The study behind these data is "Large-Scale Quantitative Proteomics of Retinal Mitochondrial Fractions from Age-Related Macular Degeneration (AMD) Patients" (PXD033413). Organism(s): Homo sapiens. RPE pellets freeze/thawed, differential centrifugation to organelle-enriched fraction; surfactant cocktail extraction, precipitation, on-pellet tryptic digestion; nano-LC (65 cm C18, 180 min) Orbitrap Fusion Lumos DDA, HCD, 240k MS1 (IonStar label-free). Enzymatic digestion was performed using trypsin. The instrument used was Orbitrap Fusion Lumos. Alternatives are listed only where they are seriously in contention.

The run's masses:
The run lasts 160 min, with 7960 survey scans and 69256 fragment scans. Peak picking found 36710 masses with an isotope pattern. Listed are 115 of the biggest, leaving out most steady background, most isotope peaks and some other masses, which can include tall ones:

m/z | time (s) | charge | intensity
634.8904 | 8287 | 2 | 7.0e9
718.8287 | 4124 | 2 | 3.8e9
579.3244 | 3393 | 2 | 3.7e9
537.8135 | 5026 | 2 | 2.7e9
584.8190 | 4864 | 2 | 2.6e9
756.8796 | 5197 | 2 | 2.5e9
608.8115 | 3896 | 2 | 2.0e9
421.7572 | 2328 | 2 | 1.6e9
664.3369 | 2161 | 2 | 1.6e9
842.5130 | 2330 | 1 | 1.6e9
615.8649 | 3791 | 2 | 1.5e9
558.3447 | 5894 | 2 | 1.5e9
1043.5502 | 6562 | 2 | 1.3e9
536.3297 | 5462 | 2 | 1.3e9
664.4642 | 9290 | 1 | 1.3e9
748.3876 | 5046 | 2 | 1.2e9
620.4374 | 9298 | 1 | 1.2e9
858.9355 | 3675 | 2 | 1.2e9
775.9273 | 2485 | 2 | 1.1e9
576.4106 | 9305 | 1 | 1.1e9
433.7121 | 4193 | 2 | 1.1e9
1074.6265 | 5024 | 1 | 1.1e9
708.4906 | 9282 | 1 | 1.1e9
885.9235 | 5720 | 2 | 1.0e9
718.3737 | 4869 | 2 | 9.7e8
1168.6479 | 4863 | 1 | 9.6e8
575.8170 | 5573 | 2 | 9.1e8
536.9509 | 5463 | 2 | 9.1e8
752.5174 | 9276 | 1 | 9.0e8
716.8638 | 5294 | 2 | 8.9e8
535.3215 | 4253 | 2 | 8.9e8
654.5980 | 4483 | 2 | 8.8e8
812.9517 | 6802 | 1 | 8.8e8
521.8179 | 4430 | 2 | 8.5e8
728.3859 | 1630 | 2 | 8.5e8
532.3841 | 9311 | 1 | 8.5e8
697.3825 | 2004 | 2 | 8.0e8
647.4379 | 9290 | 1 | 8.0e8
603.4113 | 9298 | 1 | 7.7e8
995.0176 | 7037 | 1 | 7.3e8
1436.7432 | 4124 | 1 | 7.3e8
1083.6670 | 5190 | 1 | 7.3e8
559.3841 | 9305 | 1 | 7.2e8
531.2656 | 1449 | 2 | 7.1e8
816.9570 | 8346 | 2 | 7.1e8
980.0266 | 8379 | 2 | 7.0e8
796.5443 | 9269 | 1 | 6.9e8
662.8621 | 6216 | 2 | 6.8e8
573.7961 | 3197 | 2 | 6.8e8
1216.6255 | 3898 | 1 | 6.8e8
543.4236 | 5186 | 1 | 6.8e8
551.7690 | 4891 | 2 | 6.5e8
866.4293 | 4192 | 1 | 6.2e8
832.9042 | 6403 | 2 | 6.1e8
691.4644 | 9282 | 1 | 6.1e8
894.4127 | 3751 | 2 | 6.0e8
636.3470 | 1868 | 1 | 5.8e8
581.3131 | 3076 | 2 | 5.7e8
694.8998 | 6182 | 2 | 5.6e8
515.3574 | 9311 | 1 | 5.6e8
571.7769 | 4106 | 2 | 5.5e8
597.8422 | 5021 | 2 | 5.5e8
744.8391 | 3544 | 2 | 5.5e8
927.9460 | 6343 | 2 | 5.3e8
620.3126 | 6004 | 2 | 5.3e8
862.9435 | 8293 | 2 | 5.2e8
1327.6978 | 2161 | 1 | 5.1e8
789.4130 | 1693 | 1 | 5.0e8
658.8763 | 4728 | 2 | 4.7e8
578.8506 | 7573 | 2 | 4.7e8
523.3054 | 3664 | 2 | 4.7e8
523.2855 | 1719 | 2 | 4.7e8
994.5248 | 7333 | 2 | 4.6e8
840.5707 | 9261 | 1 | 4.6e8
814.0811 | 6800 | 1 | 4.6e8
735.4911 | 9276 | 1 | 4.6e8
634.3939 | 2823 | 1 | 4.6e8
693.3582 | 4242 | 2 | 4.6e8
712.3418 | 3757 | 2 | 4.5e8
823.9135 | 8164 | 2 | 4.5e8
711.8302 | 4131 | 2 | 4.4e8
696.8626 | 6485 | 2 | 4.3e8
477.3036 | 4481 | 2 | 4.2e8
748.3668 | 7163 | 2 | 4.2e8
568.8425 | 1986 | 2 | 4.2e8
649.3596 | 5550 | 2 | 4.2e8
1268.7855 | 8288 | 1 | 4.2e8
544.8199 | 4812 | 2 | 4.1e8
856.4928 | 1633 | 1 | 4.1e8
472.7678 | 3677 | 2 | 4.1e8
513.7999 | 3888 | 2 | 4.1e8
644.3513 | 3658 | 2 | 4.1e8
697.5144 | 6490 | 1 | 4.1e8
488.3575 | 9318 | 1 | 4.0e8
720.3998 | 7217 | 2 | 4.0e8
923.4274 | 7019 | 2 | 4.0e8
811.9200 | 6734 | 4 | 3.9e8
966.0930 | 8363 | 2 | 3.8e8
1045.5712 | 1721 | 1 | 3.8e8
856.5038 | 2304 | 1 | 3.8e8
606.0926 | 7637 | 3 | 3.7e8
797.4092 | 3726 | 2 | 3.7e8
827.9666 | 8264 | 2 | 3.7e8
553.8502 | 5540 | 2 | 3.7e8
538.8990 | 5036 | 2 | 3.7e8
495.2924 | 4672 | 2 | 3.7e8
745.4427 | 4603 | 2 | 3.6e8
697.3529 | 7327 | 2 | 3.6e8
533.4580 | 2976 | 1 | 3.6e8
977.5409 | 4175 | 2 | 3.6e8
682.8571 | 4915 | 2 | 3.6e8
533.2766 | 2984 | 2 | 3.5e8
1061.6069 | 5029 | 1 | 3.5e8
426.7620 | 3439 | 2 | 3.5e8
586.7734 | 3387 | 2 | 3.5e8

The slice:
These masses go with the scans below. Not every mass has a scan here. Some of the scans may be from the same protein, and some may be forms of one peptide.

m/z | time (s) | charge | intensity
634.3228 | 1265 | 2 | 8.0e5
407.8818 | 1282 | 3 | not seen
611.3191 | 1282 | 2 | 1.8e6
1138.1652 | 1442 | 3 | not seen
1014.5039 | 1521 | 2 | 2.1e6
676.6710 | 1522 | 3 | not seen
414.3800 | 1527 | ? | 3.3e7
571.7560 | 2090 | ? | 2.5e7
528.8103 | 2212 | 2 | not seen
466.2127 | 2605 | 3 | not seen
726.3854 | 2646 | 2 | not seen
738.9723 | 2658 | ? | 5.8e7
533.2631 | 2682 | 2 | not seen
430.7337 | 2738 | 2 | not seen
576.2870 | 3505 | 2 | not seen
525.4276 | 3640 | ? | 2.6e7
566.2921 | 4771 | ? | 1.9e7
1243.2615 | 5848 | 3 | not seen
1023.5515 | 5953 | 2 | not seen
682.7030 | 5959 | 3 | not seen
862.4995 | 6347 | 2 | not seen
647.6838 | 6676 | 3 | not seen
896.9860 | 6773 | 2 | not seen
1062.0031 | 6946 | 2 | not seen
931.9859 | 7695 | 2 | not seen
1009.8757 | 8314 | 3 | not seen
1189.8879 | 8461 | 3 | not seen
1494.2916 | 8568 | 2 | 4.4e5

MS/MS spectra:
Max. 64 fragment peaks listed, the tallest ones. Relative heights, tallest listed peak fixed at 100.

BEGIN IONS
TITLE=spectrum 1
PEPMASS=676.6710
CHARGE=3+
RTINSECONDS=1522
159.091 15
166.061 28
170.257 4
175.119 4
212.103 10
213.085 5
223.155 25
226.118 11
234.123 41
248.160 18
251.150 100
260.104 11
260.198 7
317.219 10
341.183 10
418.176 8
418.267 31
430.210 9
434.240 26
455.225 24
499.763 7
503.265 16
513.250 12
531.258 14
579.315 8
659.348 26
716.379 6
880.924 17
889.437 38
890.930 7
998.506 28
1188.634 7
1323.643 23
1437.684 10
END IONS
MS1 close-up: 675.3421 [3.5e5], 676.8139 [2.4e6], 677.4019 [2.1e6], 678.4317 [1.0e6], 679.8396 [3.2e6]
Top hit: LHPDKNPNNPNAHGDFLK [90%]
Assigned peaks: y2 at 260.20, y5 at 579.32, y6 at 716.38, y9 at 998.51, y9^2 at 499.76, y12 at 1323.64, y13 at 1437.68, y16^2 at 889.44, b2 at 251.15, y16-NH3^2 at 880.92, a2 at 223.16, internal-NP at 212.10, internal-PDK at 341.18, internal-PDKN at 455.23

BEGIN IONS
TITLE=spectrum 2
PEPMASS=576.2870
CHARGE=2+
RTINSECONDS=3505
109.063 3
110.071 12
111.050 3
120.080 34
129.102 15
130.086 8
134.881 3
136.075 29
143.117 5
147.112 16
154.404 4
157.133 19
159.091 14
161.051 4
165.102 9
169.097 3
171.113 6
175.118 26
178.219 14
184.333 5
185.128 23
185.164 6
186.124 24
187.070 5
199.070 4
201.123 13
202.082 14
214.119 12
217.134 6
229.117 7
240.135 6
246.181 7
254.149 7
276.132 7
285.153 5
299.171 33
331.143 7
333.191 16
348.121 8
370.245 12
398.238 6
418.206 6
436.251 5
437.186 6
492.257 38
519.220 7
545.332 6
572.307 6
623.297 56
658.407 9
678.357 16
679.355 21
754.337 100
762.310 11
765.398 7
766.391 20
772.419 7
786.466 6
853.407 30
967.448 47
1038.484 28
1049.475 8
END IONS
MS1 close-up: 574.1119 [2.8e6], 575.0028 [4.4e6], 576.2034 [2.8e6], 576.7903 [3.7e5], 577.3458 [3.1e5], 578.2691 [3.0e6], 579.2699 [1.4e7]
Top hit: LANVMMGPYR [99%]
Assigned peaks: y1 at 175.12, y4 at 492.26, y5 at 623.30, y6 at 754.34, y7 at 853.41, y8 at 967.45, y9 at 1038.48, b2 at 185.13, b3 at 299.17, b4 at 398.24, y3-NH3 at 418.21, a2 at 157.13, a4 at 370.25, internal-NV-CO at 186.12, internal-NV at 214.12, internal-ANV at 285.15, immonium Y at 136.08

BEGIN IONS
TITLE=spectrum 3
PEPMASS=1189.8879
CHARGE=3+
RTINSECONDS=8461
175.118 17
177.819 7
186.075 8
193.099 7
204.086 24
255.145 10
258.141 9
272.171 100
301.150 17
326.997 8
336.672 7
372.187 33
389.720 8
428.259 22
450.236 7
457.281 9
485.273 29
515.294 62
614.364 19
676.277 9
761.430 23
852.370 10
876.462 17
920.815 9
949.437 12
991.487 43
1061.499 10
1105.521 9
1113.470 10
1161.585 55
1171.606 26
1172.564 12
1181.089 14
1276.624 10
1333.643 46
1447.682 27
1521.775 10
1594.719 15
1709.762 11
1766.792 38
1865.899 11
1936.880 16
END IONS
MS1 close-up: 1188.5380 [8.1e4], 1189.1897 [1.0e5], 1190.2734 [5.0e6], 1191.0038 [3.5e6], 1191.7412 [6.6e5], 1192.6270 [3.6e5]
Top hit: TAQAIFDDSYLGYSVAVGDFNGDGIDDFVSGVPR [99%]
Assigned peaks: y1 at 175.12, y2 at 272.17, y4 at 428.26, y5 at 515.29, y6 at 614.36, y7 at 761.43, y8 at 876.46, y9 at 991.49, y11 at 1161.59, y12 at 1276.62, y13 at 1333.64, y14 at 1447.68, y15 at 1594.72, y16 at 1709.76, y17 at 1766.79, y18 at 1865.90, y19 at 1936.88, b3 at 301.15, b4 at 372.19, b5 at 485.27, b9 at 949.44, y2-NH3 at 255.15

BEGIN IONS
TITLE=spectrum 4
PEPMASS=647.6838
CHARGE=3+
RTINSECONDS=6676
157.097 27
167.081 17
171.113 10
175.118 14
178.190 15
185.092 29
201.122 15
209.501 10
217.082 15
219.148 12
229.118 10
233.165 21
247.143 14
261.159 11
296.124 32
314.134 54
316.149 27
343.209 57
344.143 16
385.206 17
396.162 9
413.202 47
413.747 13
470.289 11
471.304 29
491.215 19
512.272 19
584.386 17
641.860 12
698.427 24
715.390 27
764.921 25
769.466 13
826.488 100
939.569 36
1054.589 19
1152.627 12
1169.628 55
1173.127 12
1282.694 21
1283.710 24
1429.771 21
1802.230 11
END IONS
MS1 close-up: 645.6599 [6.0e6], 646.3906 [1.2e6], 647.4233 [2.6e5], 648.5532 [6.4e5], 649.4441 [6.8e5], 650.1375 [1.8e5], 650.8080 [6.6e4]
Top hit: PSEVVFLDDIGANLKPAR [99%]
Assigned peaks: y1 at 175.12, y3 at 343.21, y4 at 471.30, y5 at 584.39, y6 at 698.43, y7 at 769.47, y8 at 826.49, y8^2 at 413.75, y9 at 939.57, y9^2 at 470.29, y10 at 1054.59, y11 at 1169.63, y12 at 1282.69, y12^2 at 641.86, y13 at 1429.77, y13^2 at 715.39, y14^2 at 764.92, b2 at 185.09, b3 at 314.13, b4 at 413.20, b5 at 512.27, b2-H2O at 167.08, b3-H2O at 296.12, a2 at 157.10, a4 at 385.21, internal-IG at 171.11, internal-EV-CO at 201.12, internal-SE at 217.08, internal-VF-CO at 219.15, internal-EV at 229.12, internal-FL-CO at 233.17, internal-VF at 247.14, internal-FL at 261.16, internal-SEV at 316.15, internal-LDD at 344.14, internal-FLDD at 491.22

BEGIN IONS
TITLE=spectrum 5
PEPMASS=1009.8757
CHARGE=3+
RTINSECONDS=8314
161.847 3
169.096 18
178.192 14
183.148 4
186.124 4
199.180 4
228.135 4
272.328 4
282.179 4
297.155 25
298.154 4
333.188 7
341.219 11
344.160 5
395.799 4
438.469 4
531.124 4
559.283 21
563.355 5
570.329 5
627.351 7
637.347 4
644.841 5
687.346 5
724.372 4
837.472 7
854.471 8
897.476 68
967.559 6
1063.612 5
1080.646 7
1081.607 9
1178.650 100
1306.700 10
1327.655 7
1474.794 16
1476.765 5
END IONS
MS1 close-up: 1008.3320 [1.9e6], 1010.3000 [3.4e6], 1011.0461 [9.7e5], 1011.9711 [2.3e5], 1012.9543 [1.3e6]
Top hit: IINLGPVM(+15.99)LISEEQPAQPALPIQPEGTR [90%]
Assigned peaks: y3 at 333.19, y5 at 559.28, y6 at 687.35, y8 at 897.48, y10 at 1081.61, y11 at 1178.65, y12 at 1306.70, y14 at 1474.79, b3 at 341.22, b8 at 854.47, b9 at 967.56, b10 at 1080.65, y12-H2O^2 at 644.84, b10-NH3 at 1063.61, a2 at 199.18, internal-PA at 169.10, internal-IN at 228.14, internal-PAL at 282.18, internal-QPA at 297.16, internal-PVM(+15.99) at 344.16, internal-PVM(+15.99)LI at 570.33

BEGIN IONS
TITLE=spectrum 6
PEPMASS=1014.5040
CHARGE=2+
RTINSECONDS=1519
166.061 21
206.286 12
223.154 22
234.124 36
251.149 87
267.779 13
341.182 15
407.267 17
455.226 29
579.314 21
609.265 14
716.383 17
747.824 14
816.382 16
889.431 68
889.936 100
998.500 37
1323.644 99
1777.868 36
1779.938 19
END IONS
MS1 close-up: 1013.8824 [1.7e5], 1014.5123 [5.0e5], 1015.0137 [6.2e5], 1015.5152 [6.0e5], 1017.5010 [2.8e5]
Same neutral mass as scan 1, at another charge and at about the same time. The peaks in common include that scan's b2, y5, y6, y9, y12 and y16^2.
Top hit: LHPDKNPNNPNAHGDFLK [90%]
Assigned peaks: y3 at 407.27, y5 at 579.31, y6 at 716.38, y9 at 998.50, y12 at 1323.64, y16 at 1777.87, y16^2 at 889.43, b2 at 251.15, a2 at 223.15, internal-PDK at 341.18, internal-PDKN at 455.23, y16^2 M+1 at 889.94

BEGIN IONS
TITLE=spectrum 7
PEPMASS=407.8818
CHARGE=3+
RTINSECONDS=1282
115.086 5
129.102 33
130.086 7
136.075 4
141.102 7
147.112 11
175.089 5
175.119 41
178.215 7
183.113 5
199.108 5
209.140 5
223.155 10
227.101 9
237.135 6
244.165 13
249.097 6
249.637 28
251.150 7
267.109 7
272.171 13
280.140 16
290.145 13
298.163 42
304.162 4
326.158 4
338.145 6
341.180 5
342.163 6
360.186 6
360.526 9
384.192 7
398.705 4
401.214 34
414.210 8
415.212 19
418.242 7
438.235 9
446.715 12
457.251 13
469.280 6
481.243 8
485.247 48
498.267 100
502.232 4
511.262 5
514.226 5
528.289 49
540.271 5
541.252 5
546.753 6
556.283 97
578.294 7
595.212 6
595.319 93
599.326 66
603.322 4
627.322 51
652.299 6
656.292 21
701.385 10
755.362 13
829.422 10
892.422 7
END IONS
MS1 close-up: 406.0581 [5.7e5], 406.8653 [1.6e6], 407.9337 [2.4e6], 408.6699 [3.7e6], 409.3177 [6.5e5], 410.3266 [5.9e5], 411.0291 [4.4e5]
Top hit: REGAAAAPPPER [99%]
Assigned peaks: y1 at 175.12, y2 at 304.16, y3 at 401.21, y4 at 498.27, y4^2 at 249.64, y5 at 595.32, y5^2 at 298.16, b4 at 414.21, b5 at 485.25, b6 at 556.28, b7 at 627.32, y3-NH3 at 384.19, y4-NH3 at 481.24, y5-NH3 at 578.29, a5 at 457.25, a6 at 528.29, a7 at 599.33, internal-PE-CO at 199.11, internal-PE at 227.10

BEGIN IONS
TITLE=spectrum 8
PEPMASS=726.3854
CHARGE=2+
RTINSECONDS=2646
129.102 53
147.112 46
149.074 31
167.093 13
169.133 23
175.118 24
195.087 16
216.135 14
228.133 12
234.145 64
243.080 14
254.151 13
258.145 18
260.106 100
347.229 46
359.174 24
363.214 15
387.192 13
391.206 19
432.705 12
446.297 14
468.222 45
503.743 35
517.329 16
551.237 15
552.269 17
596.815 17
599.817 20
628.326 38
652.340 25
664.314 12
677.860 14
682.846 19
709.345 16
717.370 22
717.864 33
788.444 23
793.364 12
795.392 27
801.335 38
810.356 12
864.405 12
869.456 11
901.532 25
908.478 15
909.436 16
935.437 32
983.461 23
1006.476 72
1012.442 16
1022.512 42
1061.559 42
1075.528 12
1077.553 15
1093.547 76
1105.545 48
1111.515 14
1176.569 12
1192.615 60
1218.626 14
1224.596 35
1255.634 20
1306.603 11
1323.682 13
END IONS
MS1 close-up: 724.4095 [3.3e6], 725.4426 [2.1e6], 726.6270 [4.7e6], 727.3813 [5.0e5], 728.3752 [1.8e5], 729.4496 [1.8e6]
Top hit: PVGHC(+57.02)LEAAAVLSK [99%]
Assigned peaks: y1 at 147.11, y2 at 234.15, y3 at 347.23, y4 at 446.30, y5 at 517.33, y8 at 788.44, y9 at 901.53, y10 at 1061.56, y11^2 at 599.82, y12 at 1255.63, y12^2 at 628.33, y13^2 at 677.86, b3 at 254.15, b4 at 391.21, b5 at 551.24, b6 at 664.31, b7 at 793.36, b8 at 864.41, b8^2 at 432.71, b9 at 935.44, b9^2 at 468.22, b10 at 1006.48, b10^2 at 503.74, b11 at 1105.55, b12 at 1218.63, y1-H2O at 129.10, y2-H2O at 216.14, a2 at 169.13, a4 at 363.21, a11 at 1077.55, internal-GH-CO at 167.09, internal-GH at 195.09

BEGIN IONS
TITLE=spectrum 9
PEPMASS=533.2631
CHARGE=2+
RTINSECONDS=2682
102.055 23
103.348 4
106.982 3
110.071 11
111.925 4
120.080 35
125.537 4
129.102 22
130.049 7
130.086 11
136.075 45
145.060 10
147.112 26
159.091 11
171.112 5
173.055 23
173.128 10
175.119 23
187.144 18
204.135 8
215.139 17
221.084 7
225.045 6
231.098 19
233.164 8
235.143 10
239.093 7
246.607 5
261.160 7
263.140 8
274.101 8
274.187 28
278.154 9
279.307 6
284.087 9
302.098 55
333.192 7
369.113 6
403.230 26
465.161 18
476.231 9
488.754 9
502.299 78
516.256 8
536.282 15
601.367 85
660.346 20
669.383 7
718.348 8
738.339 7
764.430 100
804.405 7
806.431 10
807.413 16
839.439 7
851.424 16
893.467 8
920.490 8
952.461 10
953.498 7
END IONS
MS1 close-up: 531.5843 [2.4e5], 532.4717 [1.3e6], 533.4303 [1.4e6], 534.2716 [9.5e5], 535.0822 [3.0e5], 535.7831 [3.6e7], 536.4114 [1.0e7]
Top hit: DGEYVVEVR [99%]
Assigned peaks: y1 at 175.12, y2 at 274.19, y3 at 403.23, y4 at 502.30, y5 at 601.37, y6 at 764.43, y7 at 893.47, b2 at 173.06, b3 at 302.10, b4 at 465.16, b3-H2O at 284.09, a2 at 145.06, a3 at 274.10, internal-YV-CO at 235.14, internal-YV at 263.14, immonium E at 102.06, immonium Y at 136.08

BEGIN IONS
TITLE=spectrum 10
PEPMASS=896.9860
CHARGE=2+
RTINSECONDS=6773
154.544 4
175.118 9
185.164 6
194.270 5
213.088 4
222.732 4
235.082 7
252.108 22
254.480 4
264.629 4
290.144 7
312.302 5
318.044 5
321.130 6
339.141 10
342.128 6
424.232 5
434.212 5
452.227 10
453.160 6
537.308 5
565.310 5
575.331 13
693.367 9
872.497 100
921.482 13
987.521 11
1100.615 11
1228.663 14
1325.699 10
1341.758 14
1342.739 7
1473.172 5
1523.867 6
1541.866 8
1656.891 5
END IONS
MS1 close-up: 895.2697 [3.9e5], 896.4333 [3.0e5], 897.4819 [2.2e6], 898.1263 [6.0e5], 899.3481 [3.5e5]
Top hit: HNSILQLDPSIPGVFR [99%]
Assigned peaks: y1 at 175.12, y5 at 575.33, y8 at 872.50, y9 at 987.52, y10 at 1100.62, y11 at 1228.66, y12 at 1341.76, y14 at 1541.87, b2 at 252.11, b3 at 339.14, b4 at 452.23, b5 at 565.31, b6 at 693.37, b8 at 921.48, y14-H2O at 1523.87, b2-NH3 at 235.08, b3-H2O at 321.13, b4-H2O at 434.21, a4 at 424.23, internal-DP at 213.09

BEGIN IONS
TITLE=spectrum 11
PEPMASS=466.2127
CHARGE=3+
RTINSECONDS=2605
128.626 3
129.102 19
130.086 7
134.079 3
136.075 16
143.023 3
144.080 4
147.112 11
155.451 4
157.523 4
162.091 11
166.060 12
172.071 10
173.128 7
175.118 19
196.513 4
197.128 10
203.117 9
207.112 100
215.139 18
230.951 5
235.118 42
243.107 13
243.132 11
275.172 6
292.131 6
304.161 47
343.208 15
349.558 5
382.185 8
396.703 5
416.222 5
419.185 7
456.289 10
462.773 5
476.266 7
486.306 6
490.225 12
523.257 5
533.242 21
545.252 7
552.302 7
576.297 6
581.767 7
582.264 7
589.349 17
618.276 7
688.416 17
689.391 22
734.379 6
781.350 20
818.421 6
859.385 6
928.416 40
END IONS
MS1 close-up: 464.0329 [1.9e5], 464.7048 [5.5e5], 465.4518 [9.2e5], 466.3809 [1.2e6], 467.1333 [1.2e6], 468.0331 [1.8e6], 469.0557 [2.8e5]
Top hit: SFPHFYQADER [99%]
Assigned peaks: y1 at 175.12, y2 at 304.16, y3 at 419.19, y4 at 490.23, y5 at 618.28, y6 at 781.35, y7 at 928.42, y8^2 at 533.24, y9^2 at 581.77, a2 at 207.11, internal-PH at 235.12, internal-YQ at 292.13, internal-FPH at 382.19, internal-PHFY at 545.25, immonium Y at 136.08, y9^2 M+1 at 582.26

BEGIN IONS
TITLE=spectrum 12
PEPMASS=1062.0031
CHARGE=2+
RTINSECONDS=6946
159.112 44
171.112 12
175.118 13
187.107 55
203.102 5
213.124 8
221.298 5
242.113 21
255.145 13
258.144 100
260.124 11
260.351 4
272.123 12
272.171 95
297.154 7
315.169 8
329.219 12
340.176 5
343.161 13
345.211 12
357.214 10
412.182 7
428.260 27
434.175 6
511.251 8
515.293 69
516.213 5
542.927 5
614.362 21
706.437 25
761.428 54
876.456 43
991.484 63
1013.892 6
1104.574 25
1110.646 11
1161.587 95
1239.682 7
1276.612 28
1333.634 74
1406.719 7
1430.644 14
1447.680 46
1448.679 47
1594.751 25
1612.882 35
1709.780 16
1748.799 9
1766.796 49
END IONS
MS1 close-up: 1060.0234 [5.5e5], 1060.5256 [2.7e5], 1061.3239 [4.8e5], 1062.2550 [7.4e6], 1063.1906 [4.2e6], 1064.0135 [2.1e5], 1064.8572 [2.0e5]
Compared with scan 3, the neutral mass is about 1444.65 Da lighter. Recurring here: that scan's y9, y11, y12, y13, y14, y15, y16 and y17.
Top hit: SVAVGDFNGDGIDDFVSGVPR [99%]
Assigned peaks: y1 at 175.12, y2 at 272.17, y4 at 428.26, y5 at 515.29, y6 at 614.36, y7 at 761.43, y8 at 876.46, y9 at 991.48, y10 at 1104.57, y11 at 1161.59, y12 at 1276.61, y13 at 1333.63, y14 at 1447.68, y15 at 1594.75, y16 at 1709.78, y17 at 1766.80, b2 at 187.11, b3 at 258.14, b4 at 357.21, y2-NH3 at 255.15, y14-NH3 at 1430.64, y17-H2O at 1748.80, b6-H2O at 511.25, a2 at 159.11, a4 at 329.22, internal-VA at 171.11, internal-VGD at 272.12, internal-AVGD at 343.16, y14 M+1 at 1448.68

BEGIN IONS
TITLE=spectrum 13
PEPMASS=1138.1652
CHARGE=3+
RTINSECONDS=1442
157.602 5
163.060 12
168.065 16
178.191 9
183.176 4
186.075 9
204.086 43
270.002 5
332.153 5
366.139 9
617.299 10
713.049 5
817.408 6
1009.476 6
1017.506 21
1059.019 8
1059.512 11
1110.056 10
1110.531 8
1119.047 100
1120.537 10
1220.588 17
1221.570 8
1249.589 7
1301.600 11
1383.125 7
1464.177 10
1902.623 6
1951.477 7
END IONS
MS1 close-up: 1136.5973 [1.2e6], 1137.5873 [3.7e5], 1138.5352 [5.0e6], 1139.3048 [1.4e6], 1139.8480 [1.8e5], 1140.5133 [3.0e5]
Top hit: no peptide assigned

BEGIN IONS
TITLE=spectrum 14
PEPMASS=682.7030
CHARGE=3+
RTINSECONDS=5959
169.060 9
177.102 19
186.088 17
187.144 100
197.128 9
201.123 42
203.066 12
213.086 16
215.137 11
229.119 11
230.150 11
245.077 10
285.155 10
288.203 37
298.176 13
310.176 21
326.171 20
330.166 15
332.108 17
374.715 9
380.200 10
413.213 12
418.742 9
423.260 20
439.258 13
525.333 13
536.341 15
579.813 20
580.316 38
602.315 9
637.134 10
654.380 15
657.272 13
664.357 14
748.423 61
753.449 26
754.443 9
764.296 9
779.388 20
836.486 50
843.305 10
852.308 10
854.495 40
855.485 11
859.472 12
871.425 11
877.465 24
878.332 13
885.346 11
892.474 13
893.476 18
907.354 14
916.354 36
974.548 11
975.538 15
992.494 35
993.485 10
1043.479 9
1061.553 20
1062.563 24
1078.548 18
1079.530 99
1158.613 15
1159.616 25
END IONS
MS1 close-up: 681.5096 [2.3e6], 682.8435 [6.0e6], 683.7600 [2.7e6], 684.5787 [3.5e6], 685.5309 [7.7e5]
Top hit: DLTKPVVTISDEPDILYK [99%]
Assigned peaks: y2 at 310.18, y3 at 423.26, y4 at 536.34, y6 at 748.42, y6^2 at 374.72, y7 at 877.47, y8 at 992.49, y9 at 1079.53, b2 at 229.12, b3 at 330.17, b6 at 654.38, b7 at 753.45, b8 at 854.50, b8-H2O at 836.49, b8-H2O^2 at 418.74, a2 at 201.12, internal-PDI at 326.17, internal-SDE at 332.11, internal-PDIL at 439.26, internal-PDILY at 602.32

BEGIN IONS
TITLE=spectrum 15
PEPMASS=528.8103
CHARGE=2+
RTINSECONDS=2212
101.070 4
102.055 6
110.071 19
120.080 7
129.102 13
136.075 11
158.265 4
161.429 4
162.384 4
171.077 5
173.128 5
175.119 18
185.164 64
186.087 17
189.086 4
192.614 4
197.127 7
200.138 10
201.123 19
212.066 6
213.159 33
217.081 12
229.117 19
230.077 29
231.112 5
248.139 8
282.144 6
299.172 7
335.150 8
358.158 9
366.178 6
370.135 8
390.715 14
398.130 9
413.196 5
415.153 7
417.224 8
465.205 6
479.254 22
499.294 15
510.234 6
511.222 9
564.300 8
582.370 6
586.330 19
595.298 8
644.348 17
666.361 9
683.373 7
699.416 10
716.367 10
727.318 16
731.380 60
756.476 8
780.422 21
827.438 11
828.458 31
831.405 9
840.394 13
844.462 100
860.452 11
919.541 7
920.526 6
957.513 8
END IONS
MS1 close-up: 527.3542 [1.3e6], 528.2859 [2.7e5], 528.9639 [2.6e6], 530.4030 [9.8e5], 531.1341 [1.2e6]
Top hit: VILSNIQNR [99%]
Assigned peaks: y1 at 175.12, y3 at 417.22, y5 at 644.35, y6 at 731.38, y7 at 844.46, b2 at 213.16, y7-NH3 at 827.44, a2 at 185.16, immonium Q at 101.07

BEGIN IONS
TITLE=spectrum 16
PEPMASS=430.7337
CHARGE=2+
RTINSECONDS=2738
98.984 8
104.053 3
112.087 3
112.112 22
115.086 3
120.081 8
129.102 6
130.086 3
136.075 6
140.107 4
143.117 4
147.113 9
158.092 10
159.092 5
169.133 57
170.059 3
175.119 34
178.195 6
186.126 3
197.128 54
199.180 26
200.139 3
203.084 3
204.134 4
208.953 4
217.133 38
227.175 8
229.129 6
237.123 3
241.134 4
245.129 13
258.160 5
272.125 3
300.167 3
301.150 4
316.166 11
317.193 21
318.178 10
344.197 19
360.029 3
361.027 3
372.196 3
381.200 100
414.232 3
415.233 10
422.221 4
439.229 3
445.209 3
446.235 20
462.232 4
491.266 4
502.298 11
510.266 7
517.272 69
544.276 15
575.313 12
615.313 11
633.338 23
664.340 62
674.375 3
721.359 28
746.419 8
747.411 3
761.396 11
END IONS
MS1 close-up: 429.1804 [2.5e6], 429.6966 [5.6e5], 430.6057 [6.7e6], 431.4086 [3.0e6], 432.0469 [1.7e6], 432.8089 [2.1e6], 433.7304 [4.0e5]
Top hit: WVLETGR [65%]
Assigned peaks: y1 at 175.12, y4 at 462.23, y5 at 575.31, y6 at 674.38, y1-NH3 at 158.09, y3-NH3 at 316.17, y4-NH3 at 445.21, b4-H2O at 510.27, a2 at 258.16, prec-NH3^2 at 422.22, immonium R-NH3 at 112.09, immonium W at 159.09
Likely interfering peptide: ILMAINGK (2+, m/z 430.26): y1 at 147.11, y2 at 204.13, b2 at 227.18, y3 at 318.18, y5 at 502.30, y6 at 633.34, y7 at 746.42

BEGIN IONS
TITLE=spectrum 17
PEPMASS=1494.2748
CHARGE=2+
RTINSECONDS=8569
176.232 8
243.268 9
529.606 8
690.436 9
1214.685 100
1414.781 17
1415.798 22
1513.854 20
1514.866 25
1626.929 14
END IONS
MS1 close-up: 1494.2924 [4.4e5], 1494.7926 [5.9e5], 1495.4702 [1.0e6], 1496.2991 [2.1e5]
Top hit: AQNQGEGAYEAELIVSIPLQADFIGVVR [60%]
Assigned peaks: y6 at 690.44, y11 at 1214.69, y13 at 1414.78, y14 at 1513.85, y15 at 1626.93, y14 M+1 at 1514.87

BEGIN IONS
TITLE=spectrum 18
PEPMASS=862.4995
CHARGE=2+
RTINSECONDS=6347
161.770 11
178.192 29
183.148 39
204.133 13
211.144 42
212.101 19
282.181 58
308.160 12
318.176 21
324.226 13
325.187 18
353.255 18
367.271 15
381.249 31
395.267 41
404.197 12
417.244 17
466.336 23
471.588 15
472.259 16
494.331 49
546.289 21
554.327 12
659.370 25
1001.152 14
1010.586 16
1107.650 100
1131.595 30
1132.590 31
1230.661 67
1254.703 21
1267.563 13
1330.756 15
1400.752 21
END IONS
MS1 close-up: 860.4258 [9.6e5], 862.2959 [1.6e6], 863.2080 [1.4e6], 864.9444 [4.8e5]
Top hit: LPLAVVGSNTIIEVNGK [99%]
Assigned peaks: y2 at 204.13, y3 at 318.18, y4 at 417.24, y5 at 546.29, y6 at 659.37, y11 at 1131.60, y12 at 1230.66, b2 at 211.14, b3 at 324.23, b4 at 395.27, b5 at 494.33, a2 at 183.15, a4 at 367.27, a5 at 466.34, internal-PLA at 282.18, internal-PLAV at 381.25, y11 M+1 at 1132.59

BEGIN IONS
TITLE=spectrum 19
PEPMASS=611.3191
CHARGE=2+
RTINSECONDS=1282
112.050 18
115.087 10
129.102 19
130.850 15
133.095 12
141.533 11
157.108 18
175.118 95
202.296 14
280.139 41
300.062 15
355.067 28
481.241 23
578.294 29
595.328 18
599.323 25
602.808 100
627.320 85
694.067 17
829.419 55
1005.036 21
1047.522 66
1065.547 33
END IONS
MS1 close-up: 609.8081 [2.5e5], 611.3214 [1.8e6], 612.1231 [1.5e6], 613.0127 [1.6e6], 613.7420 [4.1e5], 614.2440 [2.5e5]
The same neutral mass as scan 7, in a different charge state and at about the same time. The peaks in common include scan 7's b7, y1 and y5.
Top hit: REGAAAAPPPER [90%]
Assigned peaks: y1 at 175.12, y5 at 595.33, y11 at 1065.55, b7 at 627.32, b11 at 1047.52, y1-H2O at 157.11, y4-NH3 at 481.24, y5-NH3 at 578.29, a7 at 599.32, prec-NH3^2 at 602.81

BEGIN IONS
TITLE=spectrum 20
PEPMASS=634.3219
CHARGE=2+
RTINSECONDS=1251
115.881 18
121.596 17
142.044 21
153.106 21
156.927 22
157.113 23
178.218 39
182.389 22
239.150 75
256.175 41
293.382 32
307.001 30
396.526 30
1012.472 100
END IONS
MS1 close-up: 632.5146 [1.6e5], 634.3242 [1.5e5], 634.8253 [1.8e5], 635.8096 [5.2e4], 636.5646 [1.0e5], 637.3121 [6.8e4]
Top hit: VRPPQEEQER [60%]
Assigned peaks: y8 at 1012.47, b2 at 256.18, b2-NH3 at 239.15

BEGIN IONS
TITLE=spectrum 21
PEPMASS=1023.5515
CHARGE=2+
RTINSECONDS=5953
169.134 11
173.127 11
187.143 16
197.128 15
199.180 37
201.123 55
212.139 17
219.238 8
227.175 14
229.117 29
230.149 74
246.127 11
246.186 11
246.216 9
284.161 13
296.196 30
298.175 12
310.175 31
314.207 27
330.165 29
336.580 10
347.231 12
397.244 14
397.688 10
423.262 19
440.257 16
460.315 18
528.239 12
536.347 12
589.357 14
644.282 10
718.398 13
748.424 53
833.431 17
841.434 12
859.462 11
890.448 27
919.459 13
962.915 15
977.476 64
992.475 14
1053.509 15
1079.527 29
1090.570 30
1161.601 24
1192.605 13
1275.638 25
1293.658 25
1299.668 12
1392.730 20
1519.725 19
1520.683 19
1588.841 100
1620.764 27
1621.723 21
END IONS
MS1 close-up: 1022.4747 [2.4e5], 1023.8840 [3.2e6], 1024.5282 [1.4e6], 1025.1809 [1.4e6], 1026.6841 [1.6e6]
The same neutral mass as scan 14, at another charge and at about the same time. Shared peaks include that scan's b2, b3, y2, y3, y4, y6, y8 and y9.
Top hit: DLTKPVVTISDEPDILYK [99%]
Assigned peaks: y2 at 310.18, y3 at 423.26, y4 at 536.35, y6 at 748.42, y8 at 992.48, y9 at 1079.53, y10 at 1192.61, y11 at 1293.66, y12 at 1392.73, y14 at 1588.84, b2 at 229.12, b3 at 330.17, y7-H2O at 859.46, y11-H2O at 1275.64, b4-H2O at 440.26, a2 at 201.12, internal-PVV at 296.20, internal-VTI at 314.21, internal-PVVT at 397.24

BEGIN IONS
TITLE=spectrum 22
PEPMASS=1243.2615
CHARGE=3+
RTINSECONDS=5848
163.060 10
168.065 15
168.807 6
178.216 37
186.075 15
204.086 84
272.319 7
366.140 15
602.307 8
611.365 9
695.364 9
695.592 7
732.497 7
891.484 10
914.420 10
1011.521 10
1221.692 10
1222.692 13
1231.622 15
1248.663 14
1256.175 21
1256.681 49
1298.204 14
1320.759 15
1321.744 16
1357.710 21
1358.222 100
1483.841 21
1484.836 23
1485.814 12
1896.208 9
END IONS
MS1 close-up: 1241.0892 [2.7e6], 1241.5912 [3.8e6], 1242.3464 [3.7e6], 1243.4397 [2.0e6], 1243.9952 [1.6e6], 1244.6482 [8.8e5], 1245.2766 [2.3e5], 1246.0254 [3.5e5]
Top hit: no peptide assigned

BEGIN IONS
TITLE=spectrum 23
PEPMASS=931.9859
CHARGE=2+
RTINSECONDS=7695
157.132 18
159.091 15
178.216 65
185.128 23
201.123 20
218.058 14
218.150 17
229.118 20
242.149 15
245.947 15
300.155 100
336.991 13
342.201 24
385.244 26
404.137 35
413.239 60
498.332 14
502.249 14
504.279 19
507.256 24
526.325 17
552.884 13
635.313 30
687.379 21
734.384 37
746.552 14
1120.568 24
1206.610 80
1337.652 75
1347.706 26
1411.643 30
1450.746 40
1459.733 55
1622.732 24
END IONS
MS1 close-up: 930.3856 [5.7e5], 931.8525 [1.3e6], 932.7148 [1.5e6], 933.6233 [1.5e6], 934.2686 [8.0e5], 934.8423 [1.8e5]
Top hit: ALDLLMGSNTIVQSMAAK [99%]
Assigned peaks: y2 at 218.15, y5 at 507.26, y6 at 635.31, y7 at 734.38, y12 at 1206.61, y13 at 1337.65, y14 at 1450.75, b2 at 185.13, b3 at 300.16, b4 at 413.24, b5 at 526.33, y2-NH3 at 201.12, a2 at 157.13, a4 at 385.24, internal-LD at 229.12, internal-LDL at 342.20

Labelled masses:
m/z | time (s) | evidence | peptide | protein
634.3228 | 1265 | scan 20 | VRPPQEEQER (uncertain) | ITGAV, if the peptide is right
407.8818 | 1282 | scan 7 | REGAAAAPPPER | ERMP1
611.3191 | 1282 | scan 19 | REGAAAAPPPER | ERMP1
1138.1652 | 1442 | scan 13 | unknown | -
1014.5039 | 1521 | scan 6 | LHPDKNPNNPNAHGDFLK | DNAJC10
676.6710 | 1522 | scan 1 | LHPDKNPNNPNAHGDFLK | DNAJC10
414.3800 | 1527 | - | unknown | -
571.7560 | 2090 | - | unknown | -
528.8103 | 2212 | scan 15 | VILSNIQNR | TTC7B
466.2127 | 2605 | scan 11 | SFPHFYQADER | SCARB2
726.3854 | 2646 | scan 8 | PVGHC(+57.02)LEAAAVLSK | PDHB
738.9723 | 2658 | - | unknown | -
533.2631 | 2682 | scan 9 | DGEYVVEVR | CNTN1
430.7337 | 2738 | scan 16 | WVLETGR (uncertain) | -
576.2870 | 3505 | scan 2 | LANVMMGPYR | VCL
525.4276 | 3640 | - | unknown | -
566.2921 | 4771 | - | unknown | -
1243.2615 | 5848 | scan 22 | unknown | -
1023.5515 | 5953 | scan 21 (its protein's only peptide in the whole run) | DLTKPVVTISDEPDILYK | MRPS10 (rests on one peptide)
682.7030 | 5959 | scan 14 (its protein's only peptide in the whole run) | DLTKPVVTISDEPDILYK | MRPS10 (rests on one peptide)
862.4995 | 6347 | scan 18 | LPLAVVGSNTIIEVNGK | SEPTIN7
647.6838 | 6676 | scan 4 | PSEVVFLDDIGANLKPAR | EPHX2
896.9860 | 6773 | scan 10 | HNSILQLDPSIPGVFR | ATP6V0A2
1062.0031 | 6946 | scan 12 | SVAVGDFNGDGIDDFVSGVPR | ITGAV
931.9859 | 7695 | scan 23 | ALDLLMGSNTIVQSMAAK | GCAT
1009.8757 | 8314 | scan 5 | IINLGPVM(+15.99)LISEEQPAQPALPIQPEGTR | PIP4P2
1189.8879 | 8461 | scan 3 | TAQAIFDDSYLGYSVAVGDFNGDGIDDFVSGVPR | ITGAV
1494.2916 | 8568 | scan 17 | AQNQGEGAYEAELIVSIPLQADFIGVVR (uncertain) | ITGAV, if the peptide is right

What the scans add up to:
- Scans 3 and 12: 2 peptides of Integrin alpha-V (ITGAV, P06756). These scans cover residues 242-275 of its 1048 residues. Scans 17 and 20 may belong here too.